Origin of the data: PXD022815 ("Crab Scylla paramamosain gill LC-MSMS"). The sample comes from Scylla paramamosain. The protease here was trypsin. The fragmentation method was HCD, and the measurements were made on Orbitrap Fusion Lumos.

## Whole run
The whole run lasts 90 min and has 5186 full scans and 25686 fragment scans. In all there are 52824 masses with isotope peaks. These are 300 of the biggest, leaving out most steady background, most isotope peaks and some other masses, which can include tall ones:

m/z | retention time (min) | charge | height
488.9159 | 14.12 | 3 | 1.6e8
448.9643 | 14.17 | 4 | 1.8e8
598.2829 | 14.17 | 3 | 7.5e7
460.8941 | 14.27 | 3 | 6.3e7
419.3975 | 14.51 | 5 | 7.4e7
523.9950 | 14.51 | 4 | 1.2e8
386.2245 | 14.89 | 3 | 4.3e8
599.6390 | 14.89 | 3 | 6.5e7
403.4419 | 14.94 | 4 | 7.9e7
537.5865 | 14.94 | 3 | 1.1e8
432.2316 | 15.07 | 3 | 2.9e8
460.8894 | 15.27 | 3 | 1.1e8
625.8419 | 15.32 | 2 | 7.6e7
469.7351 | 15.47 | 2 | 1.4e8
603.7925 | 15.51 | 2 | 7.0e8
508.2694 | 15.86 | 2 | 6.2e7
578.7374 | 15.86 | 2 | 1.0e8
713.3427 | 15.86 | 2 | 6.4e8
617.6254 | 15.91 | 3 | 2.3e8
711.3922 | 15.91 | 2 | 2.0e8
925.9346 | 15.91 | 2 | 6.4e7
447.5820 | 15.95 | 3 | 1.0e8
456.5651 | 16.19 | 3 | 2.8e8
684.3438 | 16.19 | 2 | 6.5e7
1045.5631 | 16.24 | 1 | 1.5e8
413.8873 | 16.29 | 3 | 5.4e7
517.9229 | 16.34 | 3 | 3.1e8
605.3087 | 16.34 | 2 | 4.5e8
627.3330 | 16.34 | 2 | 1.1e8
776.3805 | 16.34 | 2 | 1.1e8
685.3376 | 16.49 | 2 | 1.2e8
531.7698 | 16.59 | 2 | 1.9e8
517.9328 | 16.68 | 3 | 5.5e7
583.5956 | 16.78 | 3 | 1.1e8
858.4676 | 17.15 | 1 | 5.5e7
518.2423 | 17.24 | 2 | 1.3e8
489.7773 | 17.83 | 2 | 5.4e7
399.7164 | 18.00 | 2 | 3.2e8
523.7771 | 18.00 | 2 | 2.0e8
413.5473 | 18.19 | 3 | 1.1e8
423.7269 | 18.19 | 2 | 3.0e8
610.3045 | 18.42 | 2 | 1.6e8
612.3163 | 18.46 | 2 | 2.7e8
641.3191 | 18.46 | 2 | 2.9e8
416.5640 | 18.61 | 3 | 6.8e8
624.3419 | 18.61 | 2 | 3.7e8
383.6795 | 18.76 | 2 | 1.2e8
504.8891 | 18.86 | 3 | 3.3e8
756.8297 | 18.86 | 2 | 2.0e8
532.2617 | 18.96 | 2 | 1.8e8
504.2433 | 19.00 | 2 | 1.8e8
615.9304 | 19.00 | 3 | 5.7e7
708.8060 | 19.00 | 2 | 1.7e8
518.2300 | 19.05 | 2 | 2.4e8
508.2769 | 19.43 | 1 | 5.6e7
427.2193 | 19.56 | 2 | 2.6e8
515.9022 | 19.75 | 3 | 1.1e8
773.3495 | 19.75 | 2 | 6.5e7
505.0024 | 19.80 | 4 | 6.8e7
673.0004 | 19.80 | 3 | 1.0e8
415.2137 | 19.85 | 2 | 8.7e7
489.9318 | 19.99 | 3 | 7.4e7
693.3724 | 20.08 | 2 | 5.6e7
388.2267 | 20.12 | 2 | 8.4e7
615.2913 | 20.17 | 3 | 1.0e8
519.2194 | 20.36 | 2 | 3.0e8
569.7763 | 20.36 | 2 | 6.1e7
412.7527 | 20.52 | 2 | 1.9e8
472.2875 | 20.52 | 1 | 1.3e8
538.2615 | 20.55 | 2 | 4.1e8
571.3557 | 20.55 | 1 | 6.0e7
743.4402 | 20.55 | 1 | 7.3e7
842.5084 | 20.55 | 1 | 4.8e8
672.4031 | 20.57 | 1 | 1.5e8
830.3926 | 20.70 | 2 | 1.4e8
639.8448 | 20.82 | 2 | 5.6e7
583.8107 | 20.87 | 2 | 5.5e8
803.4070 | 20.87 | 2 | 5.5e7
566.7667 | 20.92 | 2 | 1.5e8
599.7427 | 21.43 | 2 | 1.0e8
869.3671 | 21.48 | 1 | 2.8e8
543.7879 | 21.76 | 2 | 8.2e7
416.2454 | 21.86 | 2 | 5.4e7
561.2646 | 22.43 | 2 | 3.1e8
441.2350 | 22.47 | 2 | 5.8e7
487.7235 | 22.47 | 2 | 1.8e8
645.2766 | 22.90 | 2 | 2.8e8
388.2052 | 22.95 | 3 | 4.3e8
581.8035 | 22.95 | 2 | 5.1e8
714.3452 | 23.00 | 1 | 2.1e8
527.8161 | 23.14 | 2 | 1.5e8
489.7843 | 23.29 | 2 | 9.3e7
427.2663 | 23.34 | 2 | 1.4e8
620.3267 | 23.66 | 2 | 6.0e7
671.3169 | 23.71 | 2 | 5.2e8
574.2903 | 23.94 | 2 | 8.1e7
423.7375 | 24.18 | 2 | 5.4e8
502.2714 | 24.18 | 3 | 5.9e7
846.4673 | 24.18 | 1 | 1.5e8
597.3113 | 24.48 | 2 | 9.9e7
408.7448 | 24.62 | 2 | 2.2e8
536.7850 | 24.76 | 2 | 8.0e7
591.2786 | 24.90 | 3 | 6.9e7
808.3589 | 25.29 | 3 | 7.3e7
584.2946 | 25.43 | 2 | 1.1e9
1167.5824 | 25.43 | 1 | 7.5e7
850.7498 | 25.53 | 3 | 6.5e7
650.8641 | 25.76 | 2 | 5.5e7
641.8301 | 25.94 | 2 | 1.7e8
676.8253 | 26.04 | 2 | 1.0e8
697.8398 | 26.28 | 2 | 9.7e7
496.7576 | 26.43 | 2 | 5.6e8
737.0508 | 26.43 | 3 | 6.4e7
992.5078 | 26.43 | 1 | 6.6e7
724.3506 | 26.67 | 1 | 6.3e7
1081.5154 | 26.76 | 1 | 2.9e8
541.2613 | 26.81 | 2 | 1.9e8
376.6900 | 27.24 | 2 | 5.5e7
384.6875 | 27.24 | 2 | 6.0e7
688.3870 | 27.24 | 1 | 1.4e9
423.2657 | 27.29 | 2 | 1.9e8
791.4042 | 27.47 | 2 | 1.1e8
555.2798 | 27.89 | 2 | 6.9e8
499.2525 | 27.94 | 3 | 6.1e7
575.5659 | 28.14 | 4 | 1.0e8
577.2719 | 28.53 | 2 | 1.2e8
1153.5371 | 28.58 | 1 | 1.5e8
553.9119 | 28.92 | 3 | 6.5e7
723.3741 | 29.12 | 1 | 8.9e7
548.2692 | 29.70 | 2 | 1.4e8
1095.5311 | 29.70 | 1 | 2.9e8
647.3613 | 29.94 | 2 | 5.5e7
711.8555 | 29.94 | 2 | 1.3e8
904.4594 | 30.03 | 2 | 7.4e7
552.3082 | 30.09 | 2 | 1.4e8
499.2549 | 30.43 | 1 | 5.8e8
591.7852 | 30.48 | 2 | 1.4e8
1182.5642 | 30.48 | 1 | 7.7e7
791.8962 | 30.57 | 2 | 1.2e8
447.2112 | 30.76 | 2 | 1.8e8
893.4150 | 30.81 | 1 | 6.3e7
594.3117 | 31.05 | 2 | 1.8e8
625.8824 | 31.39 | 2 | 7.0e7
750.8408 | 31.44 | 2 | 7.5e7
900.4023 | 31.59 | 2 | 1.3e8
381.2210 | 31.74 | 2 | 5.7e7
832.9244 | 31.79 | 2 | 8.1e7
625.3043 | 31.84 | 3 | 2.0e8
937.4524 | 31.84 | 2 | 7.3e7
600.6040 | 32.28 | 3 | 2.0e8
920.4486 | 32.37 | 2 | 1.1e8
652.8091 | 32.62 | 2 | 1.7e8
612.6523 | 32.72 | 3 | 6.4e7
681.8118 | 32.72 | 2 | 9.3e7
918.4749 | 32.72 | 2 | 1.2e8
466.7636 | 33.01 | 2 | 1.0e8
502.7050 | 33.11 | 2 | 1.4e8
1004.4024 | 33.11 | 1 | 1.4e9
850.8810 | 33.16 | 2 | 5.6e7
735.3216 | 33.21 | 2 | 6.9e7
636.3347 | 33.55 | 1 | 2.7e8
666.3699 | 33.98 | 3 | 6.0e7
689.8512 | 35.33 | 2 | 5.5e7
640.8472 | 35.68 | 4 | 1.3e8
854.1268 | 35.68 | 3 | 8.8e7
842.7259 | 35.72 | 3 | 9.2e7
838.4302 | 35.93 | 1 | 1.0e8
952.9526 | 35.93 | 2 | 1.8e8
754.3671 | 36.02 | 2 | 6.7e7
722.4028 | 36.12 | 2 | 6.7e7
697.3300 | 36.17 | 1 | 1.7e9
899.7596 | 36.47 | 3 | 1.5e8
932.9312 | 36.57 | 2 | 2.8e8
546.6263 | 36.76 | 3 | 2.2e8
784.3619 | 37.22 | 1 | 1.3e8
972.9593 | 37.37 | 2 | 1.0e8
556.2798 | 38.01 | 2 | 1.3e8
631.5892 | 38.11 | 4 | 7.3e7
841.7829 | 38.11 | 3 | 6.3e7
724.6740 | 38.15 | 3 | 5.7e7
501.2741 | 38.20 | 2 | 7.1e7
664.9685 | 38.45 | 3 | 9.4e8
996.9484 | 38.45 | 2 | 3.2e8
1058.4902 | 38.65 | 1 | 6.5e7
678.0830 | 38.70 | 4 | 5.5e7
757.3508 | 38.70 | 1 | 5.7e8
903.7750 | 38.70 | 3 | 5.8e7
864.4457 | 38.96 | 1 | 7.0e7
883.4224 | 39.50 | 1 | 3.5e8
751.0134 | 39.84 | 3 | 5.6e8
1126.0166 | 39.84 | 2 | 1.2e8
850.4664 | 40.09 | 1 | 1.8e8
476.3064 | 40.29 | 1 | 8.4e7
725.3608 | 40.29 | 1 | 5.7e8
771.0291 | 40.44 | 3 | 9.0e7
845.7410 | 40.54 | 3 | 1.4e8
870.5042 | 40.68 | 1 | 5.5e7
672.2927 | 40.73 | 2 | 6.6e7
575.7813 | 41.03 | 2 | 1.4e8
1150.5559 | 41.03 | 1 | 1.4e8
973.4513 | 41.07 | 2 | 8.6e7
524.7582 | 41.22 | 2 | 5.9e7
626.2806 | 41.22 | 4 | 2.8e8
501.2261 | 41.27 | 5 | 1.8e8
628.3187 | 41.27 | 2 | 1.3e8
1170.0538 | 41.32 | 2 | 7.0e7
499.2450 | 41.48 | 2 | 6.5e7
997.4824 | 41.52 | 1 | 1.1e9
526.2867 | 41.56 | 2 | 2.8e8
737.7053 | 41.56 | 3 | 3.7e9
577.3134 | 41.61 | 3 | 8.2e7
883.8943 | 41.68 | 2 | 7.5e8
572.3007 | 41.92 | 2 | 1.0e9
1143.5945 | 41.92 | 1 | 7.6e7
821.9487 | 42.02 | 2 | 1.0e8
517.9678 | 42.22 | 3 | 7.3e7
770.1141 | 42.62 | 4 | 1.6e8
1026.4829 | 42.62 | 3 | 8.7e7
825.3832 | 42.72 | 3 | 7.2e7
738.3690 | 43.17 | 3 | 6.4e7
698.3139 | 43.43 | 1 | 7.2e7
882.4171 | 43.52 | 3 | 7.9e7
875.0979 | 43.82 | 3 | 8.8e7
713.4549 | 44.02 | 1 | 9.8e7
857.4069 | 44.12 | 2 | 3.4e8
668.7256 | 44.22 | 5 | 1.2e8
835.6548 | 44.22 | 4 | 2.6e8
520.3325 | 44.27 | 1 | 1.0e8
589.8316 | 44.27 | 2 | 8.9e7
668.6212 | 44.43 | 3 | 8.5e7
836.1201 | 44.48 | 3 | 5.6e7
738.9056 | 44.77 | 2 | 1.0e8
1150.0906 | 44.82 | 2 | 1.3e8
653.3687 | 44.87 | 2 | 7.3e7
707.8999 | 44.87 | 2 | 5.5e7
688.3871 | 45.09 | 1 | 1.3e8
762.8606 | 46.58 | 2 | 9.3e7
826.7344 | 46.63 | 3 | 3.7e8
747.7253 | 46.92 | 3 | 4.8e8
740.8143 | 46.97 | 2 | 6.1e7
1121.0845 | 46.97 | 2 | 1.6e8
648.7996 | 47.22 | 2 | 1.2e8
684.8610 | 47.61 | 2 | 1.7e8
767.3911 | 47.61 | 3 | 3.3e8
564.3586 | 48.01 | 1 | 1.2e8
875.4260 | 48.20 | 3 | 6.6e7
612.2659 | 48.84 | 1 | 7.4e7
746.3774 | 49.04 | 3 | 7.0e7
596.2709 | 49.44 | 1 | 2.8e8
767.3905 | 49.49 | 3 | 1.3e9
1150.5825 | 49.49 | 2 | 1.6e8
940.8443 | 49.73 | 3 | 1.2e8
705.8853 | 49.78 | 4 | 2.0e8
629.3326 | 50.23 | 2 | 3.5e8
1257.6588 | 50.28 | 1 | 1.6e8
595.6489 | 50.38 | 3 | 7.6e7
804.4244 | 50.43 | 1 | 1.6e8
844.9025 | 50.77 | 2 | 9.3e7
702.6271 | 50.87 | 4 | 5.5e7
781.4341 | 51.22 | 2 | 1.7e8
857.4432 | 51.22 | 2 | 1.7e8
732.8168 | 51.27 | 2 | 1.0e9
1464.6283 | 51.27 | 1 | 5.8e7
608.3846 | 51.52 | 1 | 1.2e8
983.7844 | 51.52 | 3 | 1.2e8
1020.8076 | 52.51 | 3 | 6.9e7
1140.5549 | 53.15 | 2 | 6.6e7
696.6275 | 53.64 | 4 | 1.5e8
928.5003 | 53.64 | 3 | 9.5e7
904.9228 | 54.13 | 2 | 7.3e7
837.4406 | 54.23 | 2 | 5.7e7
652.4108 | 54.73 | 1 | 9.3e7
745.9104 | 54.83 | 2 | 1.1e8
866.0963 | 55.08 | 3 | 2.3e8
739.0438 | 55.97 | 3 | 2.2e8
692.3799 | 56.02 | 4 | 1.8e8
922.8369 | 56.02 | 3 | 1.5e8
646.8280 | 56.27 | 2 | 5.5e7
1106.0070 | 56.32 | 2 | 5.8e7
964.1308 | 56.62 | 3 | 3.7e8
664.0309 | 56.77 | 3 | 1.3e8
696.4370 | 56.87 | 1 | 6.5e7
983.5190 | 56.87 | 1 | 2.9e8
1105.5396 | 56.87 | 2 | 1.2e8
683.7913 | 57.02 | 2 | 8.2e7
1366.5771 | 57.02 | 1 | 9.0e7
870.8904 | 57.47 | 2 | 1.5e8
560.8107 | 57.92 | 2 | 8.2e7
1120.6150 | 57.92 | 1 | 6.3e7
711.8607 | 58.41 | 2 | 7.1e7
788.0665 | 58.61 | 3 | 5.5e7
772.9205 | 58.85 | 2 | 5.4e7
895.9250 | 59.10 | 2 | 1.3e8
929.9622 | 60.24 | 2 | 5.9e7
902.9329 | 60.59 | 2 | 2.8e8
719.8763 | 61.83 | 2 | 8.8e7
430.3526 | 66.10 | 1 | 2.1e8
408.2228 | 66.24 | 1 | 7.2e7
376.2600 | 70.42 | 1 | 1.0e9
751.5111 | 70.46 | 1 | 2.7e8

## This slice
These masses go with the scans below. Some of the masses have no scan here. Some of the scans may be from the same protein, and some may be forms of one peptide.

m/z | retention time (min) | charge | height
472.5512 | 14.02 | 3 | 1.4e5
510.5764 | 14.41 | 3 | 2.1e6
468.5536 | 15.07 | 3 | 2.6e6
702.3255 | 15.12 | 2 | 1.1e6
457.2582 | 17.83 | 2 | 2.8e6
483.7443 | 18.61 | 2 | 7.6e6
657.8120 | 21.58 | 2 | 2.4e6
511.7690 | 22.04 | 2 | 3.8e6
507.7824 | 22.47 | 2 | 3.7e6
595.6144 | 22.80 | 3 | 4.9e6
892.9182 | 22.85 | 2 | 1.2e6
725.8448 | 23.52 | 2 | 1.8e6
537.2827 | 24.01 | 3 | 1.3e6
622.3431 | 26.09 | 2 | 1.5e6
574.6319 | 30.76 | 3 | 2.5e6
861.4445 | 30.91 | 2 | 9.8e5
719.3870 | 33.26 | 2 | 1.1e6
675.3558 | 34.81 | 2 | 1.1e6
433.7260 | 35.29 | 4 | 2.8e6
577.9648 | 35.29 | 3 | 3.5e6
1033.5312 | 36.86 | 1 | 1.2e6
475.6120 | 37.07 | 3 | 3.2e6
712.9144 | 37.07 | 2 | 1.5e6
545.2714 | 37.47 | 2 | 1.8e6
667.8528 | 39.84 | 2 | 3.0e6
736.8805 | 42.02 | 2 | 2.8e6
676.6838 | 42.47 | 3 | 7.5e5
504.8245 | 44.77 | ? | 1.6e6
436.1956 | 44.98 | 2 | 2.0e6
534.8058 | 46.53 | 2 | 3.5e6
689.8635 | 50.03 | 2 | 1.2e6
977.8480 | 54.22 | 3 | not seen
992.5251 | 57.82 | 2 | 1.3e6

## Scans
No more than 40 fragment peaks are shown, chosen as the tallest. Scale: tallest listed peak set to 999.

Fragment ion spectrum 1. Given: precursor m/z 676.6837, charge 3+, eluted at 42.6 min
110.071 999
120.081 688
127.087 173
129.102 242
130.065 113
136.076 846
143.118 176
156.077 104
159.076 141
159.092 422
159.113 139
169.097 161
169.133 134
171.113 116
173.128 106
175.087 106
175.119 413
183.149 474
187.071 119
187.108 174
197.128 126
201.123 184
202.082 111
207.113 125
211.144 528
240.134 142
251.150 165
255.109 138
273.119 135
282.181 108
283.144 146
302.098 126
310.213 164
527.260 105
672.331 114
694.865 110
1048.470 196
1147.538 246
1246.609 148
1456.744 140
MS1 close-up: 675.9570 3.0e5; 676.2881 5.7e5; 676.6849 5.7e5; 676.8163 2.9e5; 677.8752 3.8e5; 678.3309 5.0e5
Identified fragments:
mz,ion
672.33,y6
1048.47,y9 +DFN
1147.54,y10 +V
1246.61,y11 +V
1456.74,y13 +PL
187.11,b2 +VS
129.10,y1-H2O
169.10,b2-H2O
240.13,b3-H2O
159.11,a2
255.11,internal-SAN-H2O
273.12,internal-SAN
310.21,internal-PLV
110.07,imm(H)
120.08,imm(F)
Rank 1: VSANSLPLVVDFNHETASK, probability 0.90
Protein: Protein disulfide-isomerase (O3P69_013689, A0AAW0SPC2)

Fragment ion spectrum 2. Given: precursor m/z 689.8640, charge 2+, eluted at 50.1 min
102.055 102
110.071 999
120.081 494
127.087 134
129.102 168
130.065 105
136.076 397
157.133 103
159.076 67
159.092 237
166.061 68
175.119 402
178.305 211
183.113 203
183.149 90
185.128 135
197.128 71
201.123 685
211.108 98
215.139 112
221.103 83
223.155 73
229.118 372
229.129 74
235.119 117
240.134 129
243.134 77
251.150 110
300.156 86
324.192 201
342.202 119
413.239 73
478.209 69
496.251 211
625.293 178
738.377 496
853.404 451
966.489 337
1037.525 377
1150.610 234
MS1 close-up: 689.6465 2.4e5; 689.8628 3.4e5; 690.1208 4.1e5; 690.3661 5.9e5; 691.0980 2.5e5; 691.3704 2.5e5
Identified fragments:
mz,ion
175.12,y1 +R
496.25,y4 +SYA
625.29,y5 +E
738.38,y6 +I
853.40,y7 +D
966.49,y8 +L
1037.53,y9 +A
1150.61,y10 +L
229.12,b2 +EV
342.20,b3 +L
413.24,b4 +A
229.13,y2-NH3
211.11,b2-H2O
324.19,b3-H2O
102.06,a1
201.12,a2
157.13,internal-LA-CO
185.13,internal-LA
215.14,internal-IE-CO
243.13,internal-IE
300.16,internal-ALD
136.08,imm(Y)
Rank 1: EVLALDIESYAR, probability 0.99
Protein: Uncharacterized protein (O3P69_020169, A0AAW0TK34)

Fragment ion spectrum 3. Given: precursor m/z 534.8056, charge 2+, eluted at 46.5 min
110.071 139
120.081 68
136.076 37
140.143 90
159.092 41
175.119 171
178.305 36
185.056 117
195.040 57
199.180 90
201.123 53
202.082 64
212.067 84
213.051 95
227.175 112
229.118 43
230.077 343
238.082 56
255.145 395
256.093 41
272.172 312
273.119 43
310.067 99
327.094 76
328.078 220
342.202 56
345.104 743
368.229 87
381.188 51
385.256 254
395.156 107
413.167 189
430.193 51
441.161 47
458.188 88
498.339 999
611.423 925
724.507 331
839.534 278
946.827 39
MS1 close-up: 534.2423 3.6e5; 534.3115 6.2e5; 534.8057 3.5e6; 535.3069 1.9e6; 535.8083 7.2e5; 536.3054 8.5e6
Identified fragments:
mz,ion
175.12,y1 +R
272.17,y2 +P
385.26,y3 +L
498.34,y4 +I
611.42,y5 +I
724.51,y6 +L
839.53,y7 +D
230.08,b2 +DN
345.10,b3 +D
458.19,b4 +L
255.15,y2-NH3
368.23,y3-NH3
212.07,b2-H2O
213.05,b2-NH3
327.09,b3-H2O
328.08,b3-NH3
441.16,b4-NH3
202.08,a2
430.19,a4
199.18,internal-LI-CO
201.12,internal-DL-CO
227.18,internal-LI
229.12,internal-DL
342.20,internal-DLI
Rank 1: DNDLIILPR, probability 0.99
Protein: Disease resistance R13L4/SHOC-2-like LRR domain-containing protein (O3P69_011113, A0AAW0SU11)

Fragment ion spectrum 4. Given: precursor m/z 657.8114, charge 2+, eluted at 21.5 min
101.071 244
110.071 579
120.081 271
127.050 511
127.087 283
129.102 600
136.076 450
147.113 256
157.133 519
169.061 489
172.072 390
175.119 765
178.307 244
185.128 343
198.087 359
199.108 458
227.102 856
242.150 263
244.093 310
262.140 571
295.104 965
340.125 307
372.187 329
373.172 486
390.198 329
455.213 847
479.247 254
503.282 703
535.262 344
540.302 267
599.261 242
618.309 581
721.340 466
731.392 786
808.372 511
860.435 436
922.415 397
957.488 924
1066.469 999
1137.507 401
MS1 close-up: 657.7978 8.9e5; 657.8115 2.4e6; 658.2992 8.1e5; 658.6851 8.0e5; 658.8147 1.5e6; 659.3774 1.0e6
Identified fragments:
mz,ion
147.11,y1 +K
262.14,y2 +D
390.20,y3 +Q
503.28,y4 +L
618.31,y5 +D
731.39,y6 +L
860.44,y7 +E
957.49,y8 +P
479.25,y8++
244.09,b3 +EGG
129.10,y1-H2O
372.19,y3-H2O
373.17,y3-NH3
169.06,b2-H2O
340.13,b4-H2O
455.21,internal-PELD
101.07,imm(Q)
Rank 1: EGGNPELDLQDK, probability 0.99
Protein: Disease resistance R13L4/SHOC-2-like LRR domain-containing protein (O3P69_011113, A0AAW0SU11)

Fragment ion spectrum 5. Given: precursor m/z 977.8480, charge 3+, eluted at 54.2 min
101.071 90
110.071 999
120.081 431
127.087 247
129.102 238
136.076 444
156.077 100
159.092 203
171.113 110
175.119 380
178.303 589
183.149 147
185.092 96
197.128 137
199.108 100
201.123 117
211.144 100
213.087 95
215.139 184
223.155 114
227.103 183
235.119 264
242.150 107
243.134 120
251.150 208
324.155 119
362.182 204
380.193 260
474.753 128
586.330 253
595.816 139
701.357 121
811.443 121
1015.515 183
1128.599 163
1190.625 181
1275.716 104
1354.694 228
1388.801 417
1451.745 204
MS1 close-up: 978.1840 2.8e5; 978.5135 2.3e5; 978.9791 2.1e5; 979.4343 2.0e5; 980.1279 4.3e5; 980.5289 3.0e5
Identified fragments:
mz,ion
175.12,y1 +R
243.13,b2 +EL
380.19,b3 +H
474.75,b8++
1190.63,b10 +LE
595.82,b10++
586.33,y5-CH4SO
701.36,y6-CH4SO
1015.52,y9-CH4SO
1128.60,y10-CH4SO
1354.69,y12-CH4SO
1451.75,y13-CH4SO
362.18,b3-H2O
215.14,a2
324.16,internal-PPE
101.07,imm(Q)
110.07,imm(H)
Rank 1: ELHLQGNRLELLPPEISNLDLM(ox)SQR, probability 0.60
Protein: Disease resistance R13L4/SHOC-2-like LRR domain-containing protein (O3P69_011113, A0AAW0SU11), if the peptide is right

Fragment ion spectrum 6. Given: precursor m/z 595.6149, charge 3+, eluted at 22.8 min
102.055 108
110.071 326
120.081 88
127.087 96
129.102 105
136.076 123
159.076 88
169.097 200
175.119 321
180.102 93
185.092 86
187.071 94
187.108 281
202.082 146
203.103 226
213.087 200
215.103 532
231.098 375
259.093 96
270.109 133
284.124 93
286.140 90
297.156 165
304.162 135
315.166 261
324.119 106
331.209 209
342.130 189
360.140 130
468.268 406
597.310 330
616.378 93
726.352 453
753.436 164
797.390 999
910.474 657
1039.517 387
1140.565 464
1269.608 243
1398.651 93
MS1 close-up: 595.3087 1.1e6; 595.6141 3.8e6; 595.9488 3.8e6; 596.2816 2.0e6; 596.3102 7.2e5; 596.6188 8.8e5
Identified fragments:
mz,ion
175.12,y1 +R
331.21,y3 +GV
468.27,y4 +H
597.31,y5 +E
726.35,y6 +E
797.39,y7 +A
910.47,y8 +L
1039.52,y9 +E
1140.57,y10 +T
1269.61,y11 +E
1398.65,y12 +E
215.10,b2 +VD
286.14,b3 +A
187.11,a2
159.08,internal-DA-CO
187.07,internal-DA
203.10,internal-TE-CO
213.09,internal-TE-H2O
231.10,internal-TE
259.09,internal-EE
342.13,internal-TEE-H2O
360.14,internal-TEE
102.06,imm(E)
110.07,imm(H)
Rank 1: VDATEETELAEEHGVR, probability 0.99
Protein: Protein disulfide-isomerase (O3P69_013689, A0AAW0SPC2)

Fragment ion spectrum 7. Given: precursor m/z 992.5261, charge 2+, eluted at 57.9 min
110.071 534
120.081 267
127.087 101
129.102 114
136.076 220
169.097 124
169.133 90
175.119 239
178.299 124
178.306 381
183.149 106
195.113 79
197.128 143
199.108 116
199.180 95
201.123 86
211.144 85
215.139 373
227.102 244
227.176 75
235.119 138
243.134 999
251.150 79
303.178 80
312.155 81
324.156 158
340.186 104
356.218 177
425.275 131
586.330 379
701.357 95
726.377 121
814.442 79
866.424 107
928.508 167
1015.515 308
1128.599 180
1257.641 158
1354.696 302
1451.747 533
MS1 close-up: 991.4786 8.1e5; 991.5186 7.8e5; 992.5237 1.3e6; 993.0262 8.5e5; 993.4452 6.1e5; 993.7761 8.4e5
Identified fragments:
mz,ion
175.12,y1 +R
303.18,y2 +Q
243.13,b2 +LE
356.22,b3 +L
586.33,y5-CH4SO
701.36,y6-CH4SO
814.44,y7-CH4SO
1015.52,y9-CH4SO
1128.60,y10-CH4SO
1257.64,y11-CH4SO
1354.70,y12-CH4SO
1451.75,y13-CH4SO
215.14,a2
324.16,internal-PPE
340.19,internal-PEI
Rank 1: LELLPPEISNLDLM(ox)SQR, probability 0.90
Protein: Disease resistance R13L4/SHOC-2-like LRR domain-containing protein (O3P69_011113, A0AAW0SU11)

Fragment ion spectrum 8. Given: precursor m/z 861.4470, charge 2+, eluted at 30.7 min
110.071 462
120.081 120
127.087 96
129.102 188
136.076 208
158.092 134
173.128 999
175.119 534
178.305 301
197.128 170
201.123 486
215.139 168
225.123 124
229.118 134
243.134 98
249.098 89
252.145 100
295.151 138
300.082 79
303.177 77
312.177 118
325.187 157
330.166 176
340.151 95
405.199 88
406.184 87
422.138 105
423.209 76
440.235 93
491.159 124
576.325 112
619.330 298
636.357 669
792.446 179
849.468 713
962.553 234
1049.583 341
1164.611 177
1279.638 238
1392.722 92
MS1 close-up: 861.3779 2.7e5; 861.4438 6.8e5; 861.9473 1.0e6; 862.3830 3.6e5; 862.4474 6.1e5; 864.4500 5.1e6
Identified fragments:
mz,ion
175.12,y1 +R
312.18,y2 +H
440.24,y3 +Q
636.36,y5 +PV
792.45,y7 +GV
849.47,y8 +G
962.55,y9 +L
1049.58,y10 +S
1164.61,y11 +D
1279.64,y12 +D
1392.72,y13 +L
201.12,b2 +TV
330.17,b3 +E
158.09,y1-NH3
295.15,y2-NH3
423.21,y3-NH3
619.33,y5-NH3
173.13,a2
197.13,internal-VP
215.14,internal-EL-CO
225.12,internal-EL-H2O
229.12,internal-VE
243.13,internal-EL
325.19,internal-PVQ
110.07,imm(H)
Rank 1: TVELDDSLGGVPVQHR, probability 0.99
Protein: Gelsolin-like domain-containing protein (O3P69_013724, A0AAW0SQM4)

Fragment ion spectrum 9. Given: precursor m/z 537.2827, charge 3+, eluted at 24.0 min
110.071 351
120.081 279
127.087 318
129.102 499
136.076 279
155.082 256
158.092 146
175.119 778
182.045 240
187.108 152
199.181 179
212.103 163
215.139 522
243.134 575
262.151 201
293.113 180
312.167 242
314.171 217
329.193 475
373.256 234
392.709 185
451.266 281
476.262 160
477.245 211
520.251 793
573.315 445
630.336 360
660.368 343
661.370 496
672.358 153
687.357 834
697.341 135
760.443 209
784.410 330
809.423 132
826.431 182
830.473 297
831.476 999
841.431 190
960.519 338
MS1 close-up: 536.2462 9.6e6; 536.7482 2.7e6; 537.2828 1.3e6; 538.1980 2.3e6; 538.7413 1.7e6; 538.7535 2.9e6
Identified fragments:
mz,ion
175.12,y1 +R
329.19,y3 +PG
476.26,y4 +F
573.32,y5 +P
630.34,y6 +G
687.36,y7 +G
784.41,y8 +P
392.71,y8++
841.43,y9 +G
672.36,b6
826.43,b8 +PG
158.09,y1-NH3
312.17,y3-NH3
212.10,internal-GPG
120.08,imm(F)
Rank 1: LKDVTDPGPGGPFPGR, probability 0.98
Protein: Peptidase S1 domain-containing protein (O3P69_001225, A0AAW0UPB3)
Looks chimeric with: IEAVTADVVR (2+), giving b2 243.13, b3 314.17, y3 373.26, y6 660.37, y8 830.47

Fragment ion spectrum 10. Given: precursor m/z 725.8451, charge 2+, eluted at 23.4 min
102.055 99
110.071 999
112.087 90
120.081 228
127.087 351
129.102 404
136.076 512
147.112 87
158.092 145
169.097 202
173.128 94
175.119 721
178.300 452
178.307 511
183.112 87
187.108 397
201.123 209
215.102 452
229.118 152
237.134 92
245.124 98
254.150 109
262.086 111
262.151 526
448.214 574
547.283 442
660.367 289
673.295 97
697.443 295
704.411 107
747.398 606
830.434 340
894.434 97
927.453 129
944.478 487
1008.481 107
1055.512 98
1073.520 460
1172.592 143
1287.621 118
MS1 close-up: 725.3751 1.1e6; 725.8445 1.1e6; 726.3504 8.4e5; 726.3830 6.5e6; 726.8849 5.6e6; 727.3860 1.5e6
Identified fragments:
mz,ion
175.12,y1 +R
262.15,y2 +S
448.21,y4 +GE
547.28,y5 +V
660.37,y6 +L
747.40,y7 +S
894.43,y8 +M(ox)
1008.48,y9 +N
215.10,b2 +VD
158.09,y1-NH3
245.12,y2-NH3
830.43,y8-CH4SO
944.48,y9-CH4SO
1073.52,y10-CH4SO
1172.59,y11-CH4SO
1287.62,y12-CH4SO
187.11,a2
102.06,imm(E)
112.09,imm(R-NH3)
Rank 1: VDVENM(ox)SLVGESR, probability 0.99
Protein: Phosphoinositide phospholipase C (O3P69_019311, A0AAW0SVM2)

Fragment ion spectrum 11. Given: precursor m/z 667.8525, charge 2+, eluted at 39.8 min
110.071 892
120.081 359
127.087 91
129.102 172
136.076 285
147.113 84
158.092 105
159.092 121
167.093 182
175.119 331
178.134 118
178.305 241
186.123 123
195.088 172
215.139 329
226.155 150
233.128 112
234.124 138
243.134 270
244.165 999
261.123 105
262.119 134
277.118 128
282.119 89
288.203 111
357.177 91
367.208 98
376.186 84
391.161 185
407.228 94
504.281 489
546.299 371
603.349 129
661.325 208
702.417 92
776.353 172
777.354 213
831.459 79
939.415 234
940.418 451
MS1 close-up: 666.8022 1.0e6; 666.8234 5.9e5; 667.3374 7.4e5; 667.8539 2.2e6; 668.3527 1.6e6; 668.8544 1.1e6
Identified fragments:
mz,ion
147.11,y1 +K
244.17,y2 +P
407.23,y3 +Y
504.28,y4 +P
603.35,y5 +V
702.42,y6 +V
831.46,y7 +E
243.13,b2 +IE
357.18,b3 +N
129.10,y1-H2O
226.16,y2-H2O
215.14,a2
376.19,internal-FEV
391.16,internal-ENF
120.08,imm(F)
136.08,imm(Y)
Rank 1: IENFEVVPYPK, probability 0.99
Protein: Gelsolin-like domain-containing protein (O3P69_013724, A0AAW0SQM4)

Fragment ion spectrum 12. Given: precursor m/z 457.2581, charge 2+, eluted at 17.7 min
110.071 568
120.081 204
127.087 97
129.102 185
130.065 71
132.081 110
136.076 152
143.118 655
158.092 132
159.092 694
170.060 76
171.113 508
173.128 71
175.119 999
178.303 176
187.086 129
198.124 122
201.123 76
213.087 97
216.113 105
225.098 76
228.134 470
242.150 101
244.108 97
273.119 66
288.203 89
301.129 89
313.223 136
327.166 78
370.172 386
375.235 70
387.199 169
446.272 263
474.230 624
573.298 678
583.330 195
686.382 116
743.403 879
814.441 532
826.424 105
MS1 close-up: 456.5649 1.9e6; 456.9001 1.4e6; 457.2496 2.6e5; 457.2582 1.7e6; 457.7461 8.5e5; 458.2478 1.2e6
Identified fragments:
mz,ion
175.12,y1 +R
387.20,y3 +PD
474.23,y4 +S
573.30,y5 +V
686.38,y6 +L
743.40,y7 +G
814.44,y8 +A
171.11,b2 +VA
228.13,b3 +G
158.09,y1-NH3
273.12,y2-NH3
370.17,y3-NH3
143.12,a2
213.09,internal-PD
242.15,internal-AGL
Rank 1: VAGLVSPDR, probability 0.99
Protein: Gelsolin-like domain-containing protein (O3P69_013724, A0AAW0SQM4)

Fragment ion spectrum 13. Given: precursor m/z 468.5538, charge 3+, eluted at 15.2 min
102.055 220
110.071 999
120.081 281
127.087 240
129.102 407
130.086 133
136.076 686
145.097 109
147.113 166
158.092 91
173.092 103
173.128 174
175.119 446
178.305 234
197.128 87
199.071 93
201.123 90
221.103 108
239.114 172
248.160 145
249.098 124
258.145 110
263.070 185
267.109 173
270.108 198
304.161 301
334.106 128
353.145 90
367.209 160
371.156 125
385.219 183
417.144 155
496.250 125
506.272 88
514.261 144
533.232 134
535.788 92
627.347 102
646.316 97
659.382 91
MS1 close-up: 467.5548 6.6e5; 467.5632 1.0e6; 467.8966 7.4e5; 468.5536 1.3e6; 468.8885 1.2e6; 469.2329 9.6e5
Identified fragments:
mz,ion
147.11,y1 +K
248.16,y2 +T
385.22,y3 +H
514.26,y4 +E
627.35,y5 +L
263.07,b2 +M(ox)D
334.11,b3 +A
129.10,y1-H2O
130.09,y1-NH3
367.21,y3-H2O
496.25,y4-H2O
199.07,b2-CH4SO
270.11,b3-CH4SO
371.16,b4-CH4SO
417.14,b4-H2O
102.06,imm(E)
110.07,imm(H)
Rank 1: M(ox)DATVNELEHTK, probability 0.99
Protein: Protein disulfide-isomerase (O3P69_013689, A0AAW0SPC2)

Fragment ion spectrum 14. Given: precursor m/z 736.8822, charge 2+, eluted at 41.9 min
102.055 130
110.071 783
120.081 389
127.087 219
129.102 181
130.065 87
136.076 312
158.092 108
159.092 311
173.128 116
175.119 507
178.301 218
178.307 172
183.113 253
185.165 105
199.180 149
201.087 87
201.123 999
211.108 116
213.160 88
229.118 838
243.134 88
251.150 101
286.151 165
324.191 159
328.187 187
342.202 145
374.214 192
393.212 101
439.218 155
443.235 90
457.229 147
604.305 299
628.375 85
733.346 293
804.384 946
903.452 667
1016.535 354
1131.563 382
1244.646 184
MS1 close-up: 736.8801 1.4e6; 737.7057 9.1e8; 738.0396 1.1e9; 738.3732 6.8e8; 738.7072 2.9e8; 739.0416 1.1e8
Identified fragments:
mz,ion
175.12,y1 +R
374.21,y3 +AQ
604.31,y5 +TE
733.35,y6 +E
804.38,y7 +A
903.45,y8 +V
1016.54,y9 +L
1131.56,y10 +D
1244.65,y11 +L
229.12,b2 +EV
342.20,b3 +L
457.23,b4 +D
158.09,y1-NH3
286.15,y2-NH3
211.11,b2-H2O
324.19,b3-H2O
439.22,b4-H2O
102.06,a1
201.12,a2
185.17,internal-VL-CO
201.09,internal-AE
213.16,internal-VL
328.19,internal-VLD
Rank 1: EVLDLVAETEAQR, probability 0.99
Protein: Phosphoinositide phospholipase C (O3P69_019311, A0AAW0SVM2)

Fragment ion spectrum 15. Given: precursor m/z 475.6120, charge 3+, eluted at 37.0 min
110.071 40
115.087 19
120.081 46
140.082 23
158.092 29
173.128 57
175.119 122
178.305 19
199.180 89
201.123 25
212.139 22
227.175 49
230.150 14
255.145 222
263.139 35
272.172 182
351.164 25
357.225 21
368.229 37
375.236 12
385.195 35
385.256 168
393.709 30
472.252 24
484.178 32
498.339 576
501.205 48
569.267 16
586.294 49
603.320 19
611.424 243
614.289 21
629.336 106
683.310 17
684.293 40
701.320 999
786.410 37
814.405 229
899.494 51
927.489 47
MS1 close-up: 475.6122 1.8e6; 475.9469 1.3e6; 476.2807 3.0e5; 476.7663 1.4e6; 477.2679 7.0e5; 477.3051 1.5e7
Against scan 3, this peptide measures about 356.22 Da heavier. Shared peaks include that scan's y1, y2, y3, y4 and y5. Moved by the same mass: that scan's b2 to 586.29 (b5 here), b3 to 701.32 (b6 here), b4 to 814.41 (b7 here).
Identified fragments:
mz,ion
175.12,y1 +R
272.17,y2 +P
385.26,y3 +L
498.34,y4 +I
611.42,y5 +I
201.12,b2 +SL
357.23,b3 +R
472.25,b4 +D
586.29,b5 +N
701.32,b6 +D
351.16,b6++
814.41,b7 +L
927.49,b8 +I
158.09,y1-NH3
255.15,y2-NH3
368.23,y3-NH3
569.27,b5-NH3
683.31,b6-H2O
684.29,b6-NH3
173.13,a2
786.41,a7
899.49,a8
199.18,internal-LI-CO
227.18,internal-LI
501.21,internal-RDND
Rank 1: SLRDNDLIILPR, probability 0.99
Protein: Disease resistance R13L4/SHOC-2-like LRR domain-containing protein (O3P69_011113, A0AAW0SU11)

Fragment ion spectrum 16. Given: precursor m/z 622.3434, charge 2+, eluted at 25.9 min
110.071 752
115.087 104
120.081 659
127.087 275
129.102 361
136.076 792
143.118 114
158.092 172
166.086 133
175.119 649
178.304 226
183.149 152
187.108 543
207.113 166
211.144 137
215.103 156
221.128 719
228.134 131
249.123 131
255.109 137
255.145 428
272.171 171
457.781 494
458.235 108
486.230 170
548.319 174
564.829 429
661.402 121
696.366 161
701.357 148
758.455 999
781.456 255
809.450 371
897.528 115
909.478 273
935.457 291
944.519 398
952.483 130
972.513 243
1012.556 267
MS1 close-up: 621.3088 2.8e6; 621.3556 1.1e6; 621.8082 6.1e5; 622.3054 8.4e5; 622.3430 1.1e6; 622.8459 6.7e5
Identified fragments:
mz,ion
175.12,y1 +R
272.17,y2 +P
548.32,y4 +LY
661.40,y5 +L
758.46,y6 +P
457.78,y7++ +R
564.83,y9++ +VD
215.10,b2 +DV
486.23,b4 +DR
696.37,b6 +PL
809.45,b7 +L
972.51,b8 +Y
158.09,y1-NH3
255.15,y2-NH3
897.53,y7-NH3
1012.56,y8-NH3
187.11,a2
458.24,a4
781.46,a7
944.52,a8
183.15,internal-PL-CO
211.14,internal-PL
136.08,imm(Y)
Rank 1: DVDRPLLYPR, probability 0.99
Protein: Gelsolin-like domain-containing protein (O3P69_013724, A0AAW0SQM4)

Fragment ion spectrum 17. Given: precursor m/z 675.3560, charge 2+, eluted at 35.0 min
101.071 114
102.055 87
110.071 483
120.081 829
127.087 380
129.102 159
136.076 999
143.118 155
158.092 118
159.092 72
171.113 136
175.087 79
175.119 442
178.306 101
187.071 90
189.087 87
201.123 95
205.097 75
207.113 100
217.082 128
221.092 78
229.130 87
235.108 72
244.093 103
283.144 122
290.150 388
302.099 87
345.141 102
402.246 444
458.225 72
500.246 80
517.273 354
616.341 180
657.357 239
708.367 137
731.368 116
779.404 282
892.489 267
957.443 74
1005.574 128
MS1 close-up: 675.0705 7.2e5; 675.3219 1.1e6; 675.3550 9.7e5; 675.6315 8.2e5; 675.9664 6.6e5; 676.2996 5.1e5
Identified fragments:
mz,ion
175.12,y1 +R
708.37,y5
779.40,y6 +A
892.49,y7 +L
1005.57,y8 +L
217.08,b2 +SE
345.14,b3 +Q
458.23,b4 +L
158.09,y1-NH3
189.09,a2
101.07,imm(Q)
102.06,imm(E)
136.08,imm(Y)
Rank 1: SEQLLAYEQLR, probability 0.99
Protein: Uncharacterized protein (O3P69_020169, A0AAW0TK34)

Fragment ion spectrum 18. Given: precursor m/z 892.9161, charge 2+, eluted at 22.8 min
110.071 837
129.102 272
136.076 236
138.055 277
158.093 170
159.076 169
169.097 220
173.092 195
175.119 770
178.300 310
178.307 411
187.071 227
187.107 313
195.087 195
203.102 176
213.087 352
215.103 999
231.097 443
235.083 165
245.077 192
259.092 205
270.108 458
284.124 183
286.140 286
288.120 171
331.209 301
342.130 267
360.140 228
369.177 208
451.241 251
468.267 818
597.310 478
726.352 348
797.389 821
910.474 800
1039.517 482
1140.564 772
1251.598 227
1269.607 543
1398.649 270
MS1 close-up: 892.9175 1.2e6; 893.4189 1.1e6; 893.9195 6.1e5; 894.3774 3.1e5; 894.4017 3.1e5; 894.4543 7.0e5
Same neutral mass as scan 6, at another charge and at about the same time. Recurring here: that scan's y5, y6, y7, y8, y9, y10, y11 and y12.
Identified fragments:
mz,ion
175.12,y1 +R
331.21,y3 +GV
468.27,y4 +H
597.31,y5 +E
726.35,y6 +E
797.39,y7 +A
910.47,y8 +L
1039.52,y9 +E
1140.56,y10 +T
1269.61,y11 +E
1398.65,y12 +E
215.10,b2 +VD
286.14,b3 +A
158.09,y1-NH3
451.24,y4-NH3
1251.60,y11-H2O
369.18,b4-H2O
187.11,a2
159.08,internal-DA-CO
173.09,internal-AT
187.07,internal-DA
195.09,internal-HG
203.10,internal-TE-CO
213.09,internal-TE-H2O
231.10,internal-TE
259.09,internal-EE
270.11,internal-DAT-H2O
288.12,internal-DAT
342.13,internal-TEE-H2O
360.14,internal-TEE
110.07,imm(H)
Rank 1: VDATEETELAEEHGVR, probability 0.99
Protein: Protein disulfide-isomerase (O3P69_013689, A0AAW0SPC2)

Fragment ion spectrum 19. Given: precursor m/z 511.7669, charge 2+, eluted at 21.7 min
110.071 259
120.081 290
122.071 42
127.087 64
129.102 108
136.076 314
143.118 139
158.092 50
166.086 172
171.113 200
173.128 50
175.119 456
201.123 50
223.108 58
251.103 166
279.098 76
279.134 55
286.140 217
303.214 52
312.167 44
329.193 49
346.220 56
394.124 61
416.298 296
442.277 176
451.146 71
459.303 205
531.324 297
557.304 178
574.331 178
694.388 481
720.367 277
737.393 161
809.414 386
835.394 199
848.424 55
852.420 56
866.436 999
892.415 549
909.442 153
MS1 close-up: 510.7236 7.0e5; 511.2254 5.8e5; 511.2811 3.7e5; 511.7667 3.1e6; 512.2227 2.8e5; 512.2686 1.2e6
Identified fragments:
mz,ion
175.12,y1 +R
346.22,y2 +K(carb)
459.30,y3 +L
574.33,y4 +D
737.39,y5 +Y
852.42,y6 +D
909.44,y7 +G
171.11,b2 +LG
286.14,b3 +D
158.09,y1-NH3
329.19,y2-NH3
442.28,y3-NH3
557.30,y4-NH3
720.37,y5-NH3
835.39,y6-NH3
892.42,y7-NH3
143.12,a2
251.10,internal-DY-CO
279.10,internal-DY
394.12,internal-DYD
451.15,internal-GDYD
136.08,imm(Y)
Rank 1: LGDYDLK(carb)R, probability 0.90
Protein: Peptidase S1 domain-containing protein (O3P69_001225, A0AAW0UPB3)

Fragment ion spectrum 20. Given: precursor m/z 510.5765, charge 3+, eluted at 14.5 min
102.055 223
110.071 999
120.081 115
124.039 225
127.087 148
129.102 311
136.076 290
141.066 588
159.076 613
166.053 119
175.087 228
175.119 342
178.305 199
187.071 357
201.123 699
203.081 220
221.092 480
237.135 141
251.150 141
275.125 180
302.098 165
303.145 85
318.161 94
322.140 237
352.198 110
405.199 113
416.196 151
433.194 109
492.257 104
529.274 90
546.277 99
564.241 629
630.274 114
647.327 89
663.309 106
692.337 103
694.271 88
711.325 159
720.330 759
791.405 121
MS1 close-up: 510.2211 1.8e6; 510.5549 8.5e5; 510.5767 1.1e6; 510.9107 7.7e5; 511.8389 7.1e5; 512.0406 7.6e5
Identified fragments:
mz,ion
175.12,y1 +R
529.27,y4 +QPE
692.34,y5 +Y
203.08,b2 +MA
175.09,a2
102.06,imm(E)
136.08,imm(Y)
Rank 1: MATIYEQYQPER via the M+1 peak, probability 0.60
Protein: CD109 antigen (O3P69_012881, A0AAW0TS21), if the peptide is right

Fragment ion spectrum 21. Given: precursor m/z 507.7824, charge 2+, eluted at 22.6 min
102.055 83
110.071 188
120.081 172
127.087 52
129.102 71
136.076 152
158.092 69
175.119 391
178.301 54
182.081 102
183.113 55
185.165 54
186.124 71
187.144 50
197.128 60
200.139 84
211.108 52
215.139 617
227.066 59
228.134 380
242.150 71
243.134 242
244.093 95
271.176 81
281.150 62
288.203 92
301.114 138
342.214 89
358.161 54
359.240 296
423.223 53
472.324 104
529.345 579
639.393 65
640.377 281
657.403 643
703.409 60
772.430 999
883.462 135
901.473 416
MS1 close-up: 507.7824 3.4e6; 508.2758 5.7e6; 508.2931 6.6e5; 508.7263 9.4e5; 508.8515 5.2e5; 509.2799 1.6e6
Identified fragments:
mz,ion
175.12,y1 +R
288.20,y2 +L
359.24,y3 +A
472.32,y4 +I
529.35,y5 +G
657.40,y6 +Q
772.43,y7 +D
901.47,y8 +E
243.13,b2 +LE
358.16,b3 +D
158.09,y1-NH3
271.18,y2-NH3
342.21,y3-NH3
640.38,y6-NH3
883.46,y8-H2O
215.14,a2
242.15,internal-GIA
244.09,internal-DQ
301.11,internal-DQG
102.06,imm(E)
Rank 1: LEDQGIALR, probability 0.99
Protein: thioredoxin-dependent peroxiredoxin (O3P69_013338, A0AAW0U164)

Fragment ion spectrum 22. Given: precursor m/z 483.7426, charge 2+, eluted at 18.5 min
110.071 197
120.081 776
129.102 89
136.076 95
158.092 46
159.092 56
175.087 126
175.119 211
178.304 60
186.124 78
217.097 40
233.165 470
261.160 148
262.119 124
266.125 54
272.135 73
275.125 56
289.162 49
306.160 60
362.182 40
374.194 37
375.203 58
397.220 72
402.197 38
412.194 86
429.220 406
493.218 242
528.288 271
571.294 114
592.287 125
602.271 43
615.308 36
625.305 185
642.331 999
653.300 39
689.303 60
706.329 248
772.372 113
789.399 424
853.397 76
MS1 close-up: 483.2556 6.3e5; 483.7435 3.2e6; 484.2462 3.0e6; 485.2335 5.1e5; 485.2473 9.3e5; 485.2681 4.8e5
Identified fragments:
mz,ion
175.12,y1 +R
289.16,y2 +N
493.22,y4 +GM(ox)
592.29,y5 +V
706.33,y6 +N
853.40,y7 +F
261.16,b2 +IF
375.20,b3 +N
158.09,y1-NH3
272.14,y2-NH3
429.22,y4-CH4SO
528.29,y5-CH4SO
642.33,y6-CH4SO
689.30,y6-NH3
789.40,y7-CH4SO
233.17,a2
120.08,imm(F)
Rank 1: IFNVGM(ox)NR, probability 0.99
Protein: Disease resistance R13L4/SHOC-2-like LRR domain-containing protein (O3P69_011113, A0AAW0SU11)

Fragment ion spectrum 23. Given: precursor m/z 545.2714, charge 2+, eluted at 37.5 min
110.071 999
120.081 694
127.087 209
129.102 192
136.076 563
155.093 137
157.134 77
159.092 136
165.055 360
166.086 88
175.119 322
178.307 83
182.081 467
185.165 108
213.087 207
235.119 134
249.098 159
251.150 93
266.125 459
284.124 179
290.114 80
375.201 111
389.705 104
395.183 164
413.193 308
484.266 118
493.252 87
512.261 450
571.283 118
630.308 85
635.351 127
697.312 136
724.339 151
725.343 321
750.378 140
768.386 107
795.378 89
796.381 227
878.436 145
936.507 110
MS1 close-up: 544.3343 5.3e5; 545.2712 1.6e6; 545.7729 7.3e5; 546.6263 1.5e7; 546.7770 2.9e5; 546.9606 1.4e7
Identified fragments:
mz,ion
182.08,y1 +Y
266.13,b2 +HQ
413.19,b3 +F
512.26,b4 +V
724.34,b6 +PD
795.38,b7 +A
249.10,b2-NH3
395.18,b3-H2O
484.27,a4
213.09,internal-PD
284.12,internal-PDA
375.20,internal-QFV
110.07,imm(H)
120.08,imm(F)
136.08,imm(Y)
Rank 1: HQFVPDALY, probability 0.99
Protein: Proteasome subunit alpha type (O3P69_015101, A0AAW0T3A2)

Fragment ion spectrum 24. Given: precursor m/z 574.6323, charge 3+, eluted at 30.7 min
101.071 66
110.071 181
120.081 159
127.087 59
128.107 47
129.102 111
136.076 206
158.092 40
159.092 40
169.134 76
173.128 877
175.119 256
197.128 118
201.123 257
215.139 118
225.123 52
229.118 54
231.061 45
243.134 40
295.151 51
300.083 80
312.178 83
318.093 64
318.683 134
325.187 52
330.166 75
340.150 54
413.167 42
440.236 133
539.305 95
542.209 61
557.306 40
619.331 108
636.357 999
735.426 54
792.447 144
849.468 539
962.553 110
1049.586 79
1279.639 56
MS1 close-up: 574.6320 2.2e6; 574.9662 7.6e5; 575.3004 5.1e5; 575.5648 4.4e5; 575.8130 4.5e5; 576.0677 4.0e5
The same neutral mass as scan 8, at another charge and at about the same time. Shared peaks include that scan's y2, y3, y5, y7, y8, y9, y10 and y12.
Identified fragments:
mz,ion
175.12,y1 +R
312.18,y2 +H
440.24,y3 +Q
539.31,y4 +V
636.36,y5 +P
318.68,y5++
735.43,y6 +V
792.45,y7 +G
849.47,y8 +G
962.55,y9 +L
1049.59,y10 +S
1279.64,y12 +DD
201.12,b2 +TV
330.17,b3 +E
158.09,y1-NH3
295.15,y2-NH3
619.33,y5-NH3
173.13,a2
169.13,internal-VP-CO
197.13,internal-VP
215.14,internal-EL-CO
225.12,internal-EL-H2O
229.12,internal-VE
231.06,internal-DD
243.13,internal-EL
300.08,internal-DDS-H2O
318.09,internal-DDS
325.19,internal-PVQ
101.07,imm(Q)
110.07,imm(H)
Rank 1: TVELDDSLGGVPVQHR, probability 0.99
Protein: Gelsolin-like domain-containing protein (O3P69_013724, A0AAW0SQM4)

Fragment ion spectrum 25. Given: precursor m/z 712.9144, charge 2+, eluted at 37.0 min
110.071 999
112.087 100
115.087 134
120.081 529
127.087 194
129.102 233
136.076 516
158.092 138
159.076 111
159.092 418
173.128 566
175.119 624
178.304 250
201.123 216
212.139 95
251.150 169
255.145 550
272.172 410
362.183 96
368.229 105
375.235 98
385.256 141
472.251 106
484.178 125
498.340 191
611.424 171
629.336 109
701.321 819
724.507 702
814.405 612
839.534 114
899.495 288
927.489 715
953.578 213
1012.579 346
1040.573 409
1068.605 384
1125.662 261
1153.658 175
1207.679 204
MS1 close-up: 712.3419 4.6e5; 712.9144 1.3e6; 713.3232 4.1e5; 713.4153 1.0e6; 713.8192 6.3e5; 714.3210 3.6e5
The same neutral mass as scan 15, at another charge and at about the same time. The peaks in common include scan 15's b6, b7, b8, y1, y2, y3, y4 and y5.
Identified fragments:
mz,ion
175.12,y1 +R
272.17,y2 +P
385.26,y3 +L
498.34,y4 +I
611.42,y5 +I
724.51,y6 +L
839.53,y7 +D
953.58,y8 +N
1068.61,y9 +D
201.12,b2 +SL
472.25,b4 +RD
701.32,b6 +ND
814.41,b7 +L
927.49,b8 +I
1040.57,b9 +I
1153.66,b10 +L
158.09,y1-NH3
255.15,y2-NH3
368.23,y3-NH3
1207.68,y10-NH3
173.13,a2
899.50,a8
1012.58,a9
1125.66,a10
112.09,imm(R-NH3)
Rank 1: SLRDNDLIILPR, probability 0.99
Protein: Disease resistance R13L4/SHOC-2-like LRR domain-containing protein (O3P69_011113, A0AAW0SU11)

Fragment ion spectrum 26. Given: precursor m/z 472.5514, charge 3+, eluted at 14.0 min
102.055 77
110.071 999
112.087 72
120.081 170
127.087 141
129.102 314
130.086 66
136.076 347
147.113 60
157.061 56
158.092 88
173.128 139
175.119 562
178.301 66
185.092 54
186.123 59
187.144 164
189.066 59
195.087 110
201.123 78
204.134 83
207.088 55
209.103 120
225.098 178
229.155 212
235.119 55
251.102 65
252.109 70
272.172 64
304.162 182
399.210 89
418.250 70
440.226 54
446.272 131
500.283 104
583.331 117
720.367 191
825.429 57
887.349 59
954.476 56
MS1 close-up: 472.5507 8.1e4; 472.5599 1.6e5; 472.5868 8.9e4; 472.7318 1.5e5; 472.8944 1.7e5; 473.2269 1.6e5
Identified fragments:
mz,ion
175.12,y1 +R
399.21,y3 +HS
887.35,y7
201.12,b2 +VT
158.09,y1-NH3
173.13,a2
102.06,imm(E)
110.07,imm(H)
112.09,imm(R-NH3)
Rank 1: VTINTDEEDHSR, probability 0.50
Protein: Protein disulfide-isomerase (O3P69_013689, A0AAW0SPC2), if the peptide is right

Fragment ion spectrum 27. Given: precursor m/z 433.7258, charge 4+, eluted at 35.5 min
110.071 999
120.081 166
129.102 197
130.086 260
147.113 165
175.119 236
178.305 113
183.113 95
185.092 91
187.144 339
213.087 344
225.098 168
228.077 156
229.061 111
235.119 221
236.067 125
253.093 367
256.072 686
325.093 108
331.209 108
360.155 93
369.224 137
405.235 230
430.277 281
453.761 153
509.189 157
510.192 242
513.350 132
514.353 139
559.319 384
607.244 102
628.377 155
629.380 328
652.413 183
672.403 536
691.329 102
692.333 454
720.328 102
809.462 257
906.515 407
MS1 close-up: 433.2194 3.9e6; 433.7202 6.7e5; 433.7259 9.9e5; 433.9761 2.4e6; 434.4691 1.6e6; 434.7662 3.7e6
Identified fragments:
mz,ion
175.12,y1 +R
331.21,y3 +GV
430.28,y4 +V
559.32,y5 +E
672.40,y6 +L
809.46,y7 +H
405.24,y7++
906.52,y8 +P
453.76,y8++
692.33,b12-H2O++
187.14,a2
185.09,internal-PD-CO
213.09,internal-PD
225.10,internal-DH-CO
235.12,internal-HP
253.09,internal-DH
360.16,internal-PDF
110.07,imm(H)
120.08,imm(F)
Rank 1: TLDHPDFPHLEVGVR, probability 0.99
Protein: Peptidase S1 domain-containing protein (O3P69_001225, A0AAW0UPB3)

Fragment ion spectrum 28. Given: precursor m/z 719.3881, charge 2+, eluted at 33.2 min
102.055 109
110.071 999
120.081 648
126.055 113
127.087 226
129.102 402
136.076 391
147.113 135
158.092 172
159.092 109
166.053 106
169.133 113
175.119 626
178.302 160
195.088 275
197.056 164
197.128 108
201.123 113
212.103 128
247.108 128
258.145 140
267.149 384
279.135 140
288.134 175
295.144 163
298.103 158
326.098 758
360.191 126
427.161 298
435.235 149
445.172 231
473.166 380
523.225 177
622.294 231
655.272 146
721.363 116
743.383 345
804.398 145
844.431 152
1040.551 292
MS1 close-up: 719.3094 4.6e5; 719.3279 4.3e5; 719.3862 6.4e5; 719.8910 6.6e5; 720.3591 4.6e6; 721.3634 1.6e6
Identified fragments:
mz,ion
147.11,y1 +K
195.09,b2 +HG
523.23,b5 +VND
622.29,b6 +V
721.36,b7 +V
129.10,y1-H2O
258.15,y2-NH3
804.40,b8-H2O
102.06,imm(E)
110.07,imm(H)
Rank 1: HGVNDVVTLVEQK, probability 0.90
Protein: 60S ribosomal protein L7a (O3P69_005995, A0AAW0U953)

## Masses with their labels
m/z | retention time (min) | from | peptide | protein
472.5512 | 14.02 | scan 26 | VTINTDEEDHSR (only a guess) | Protein disulfide-isomerase (A0AAW0SPC2), if the peptide is right
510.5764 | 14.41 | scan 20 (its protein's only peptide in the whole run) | MATIYEQYQPER via the M+1 peak (uncertain) | CD109 antigen (A0AAW0TS21), if the peptide is right (rests on one peptide)
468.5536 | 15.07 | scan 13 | M(ox)DATVNELEHTK | Protein disulfide-isomerase (A0AAW0SPC2)
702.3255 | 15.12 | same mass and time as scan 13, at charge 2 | M(ox)DATVNELEHTK | Protein disulfide-isomerase (A0AAW0SPC2)
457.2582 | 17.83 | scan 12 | VAGLVSPDR | Gelsolin-like domain-containing protein (A0AAW0SQM4)
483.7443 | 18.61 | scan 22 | IFNVGM(ox)NR | Disease resistance R13L4/SHOC-2-like LRR domain-containing protein (A0AAW0SU11)
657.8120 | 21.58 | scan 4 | EGGNPELDLQDK | Disease resistance R13L4/SHOC-2-like LRR domain-containing protein (A0AAW0SU11)
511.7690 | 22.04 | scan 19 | LGDYDLK(carb)R | Peptidase S1 domain-containing protein (A0AAW0UPB3)
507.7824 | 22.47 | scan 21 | LEDQGIALR | thioredoxin-dependent peroxiredoxin (A0AAW0U164)
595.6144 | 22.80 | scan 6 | VDATEETELAEEHGVR | Protein disulfide-isomerase (A0AAW0SPC2)
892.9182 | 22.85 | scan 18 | VDATEETELAEEHGVR | Protein disulfide-isomerase (A0AAW0SPC2)
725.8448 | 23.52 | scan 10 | VDVENM(ox)SLVGESR | Phosphoinositide phospholipase C (A0AAW0SVM2)
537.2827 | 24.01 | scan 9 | LKDVTDPGPGGPFPGR | Peptidase S1 domain-containing protein (A0AAW0UPB3)
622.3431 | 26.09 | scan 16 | DVDRPLLYPR | Gelsolin-like domain-containing protein (A0AAW0SQM4)
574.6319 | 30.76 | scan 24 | TVELDDSLGGVPVQHR | Gelsolin-like domain-containing protein (A0AAW0SQM4)
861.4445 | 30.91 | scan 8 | TVELDDSLGGVPVQHR | Gelsolin-like domain-containing protein (A0AAW0SQM4)
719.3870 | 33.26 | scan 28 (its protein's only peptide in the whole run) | HGVNDVVTLVEQK | 60S ribosomal protein L7a (A0AAW0U953) (rests on one peptide)
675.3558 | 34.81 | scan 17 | SEQLLAYEQLR | Uncharacterized protein (A0AAW0TK34)
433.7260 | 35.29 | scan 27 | TLDHPDFPHLEVGVR | Peptidase S1 domain-containing protein (A0AAW0UPB3)
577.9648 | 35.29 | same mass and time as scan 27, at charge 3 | TLDHPDFPHLEVGVR | Peptidase S1 domain-containing protein (A0AAW0UPB3)
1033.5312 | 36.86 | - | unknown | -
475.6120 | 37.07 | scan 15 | SLRDNDLIILPR | Disease resistance R13L4/SHOC-2-like LRR domain-containing protein (A0AAW0SU11)
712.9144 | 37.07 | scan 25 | SLRDNDLIILPR | Disease resistance R13L4/SHOC-2-like LRR domain-containing protein (A0AAW0SU11)
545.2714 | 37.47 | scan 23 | HQFVPDALY | Proteasome subunit alpha type (A0AAW0T3A2)
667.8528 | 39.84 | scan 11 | IENFEVVPYPK | Gelsolin-like domain-containing protein (A0AAW0SQM4)
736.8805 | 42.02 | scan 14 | EVLDLVAETEAQR | Phosphoinositide phospholipase C (A0AAW0SVM2)
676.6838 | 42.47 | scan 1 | VSANSLPLVVDFNHETASK | Protein disulfide-isomerase (A0AAW0SPC2)
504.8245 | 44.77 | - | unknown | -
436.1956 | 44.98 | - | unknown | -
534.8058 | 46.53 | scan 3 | DNDLIILPR | Disease resistance R13L4/SHOC-2-like LRR domain-containing protein (A0AAW0SU11)
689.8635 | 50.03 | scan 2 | EVLALDIESYAR | Uncharacterized protein (A0AAW0TK34)
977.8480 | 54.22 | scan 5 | ELHLQGNRLELLPPEISNLDLM(ox)SQR (uncertain) | Disease resistance R13L4/SHOC-2-like LRR domain-containing protein (A0AAW0SU11), if the peptide is right
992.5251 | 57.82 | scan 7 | LELLPPEISNLDLM(ox)SQR | Disease resistance R13L4/SHOC-2-like LRR domain-containing protein (A0AAW0SU11)

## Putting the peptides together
- Scans 1, 6, 13 and 18: 3 peptides of Protein disulfide-isomerase (O3P69_013689, A0AAW0SPC2). These scans cover residues 85-100, 229-247 and 425-436 of its 526 residues. Scan 26 may belong here too.
- Scans 2 and 17: 2 peptides of Uncharacterized protein (O3P69_020169, A0AAW0TK34). These scans cover residues 87-98 and 165-175 of its 319 residues.
- Scans 3, 4, 7, 15, 22 and 25: 5 peptides of Disease resistance R13L4/SHOC-2-like LRR domain-containing protein (O3P69_011113, A0AAW0SU11). These scans cover residues 14-25, 90-97, 164-175 and 193-209 of its 276 residues. Scan 5 may belong here too.
- Scans 8, 11, 12, 16 and 24: 4 peptides of Gelsolin-like domain-containing protein (O3P69_013724, A0AAW0SQM4). These scans cover residues 19-29, 77-92, 589-597 and 626-635 of its 790 residues.
- Scans 9, 19 and 27: 3 peptides of Peptidase S1 domain-containing protein (O3P69_001225, A0AAW0UPB3). These scans cover residues 108-123 and 188-210 of its 380 residues.
- Scans 10 and 14: 2 peptides of Phosphoinositide phospholipase C (O3P69_019311, A0AAW0SVM2). These scans cover residues 71-83 and 179-191 of its 849 residues.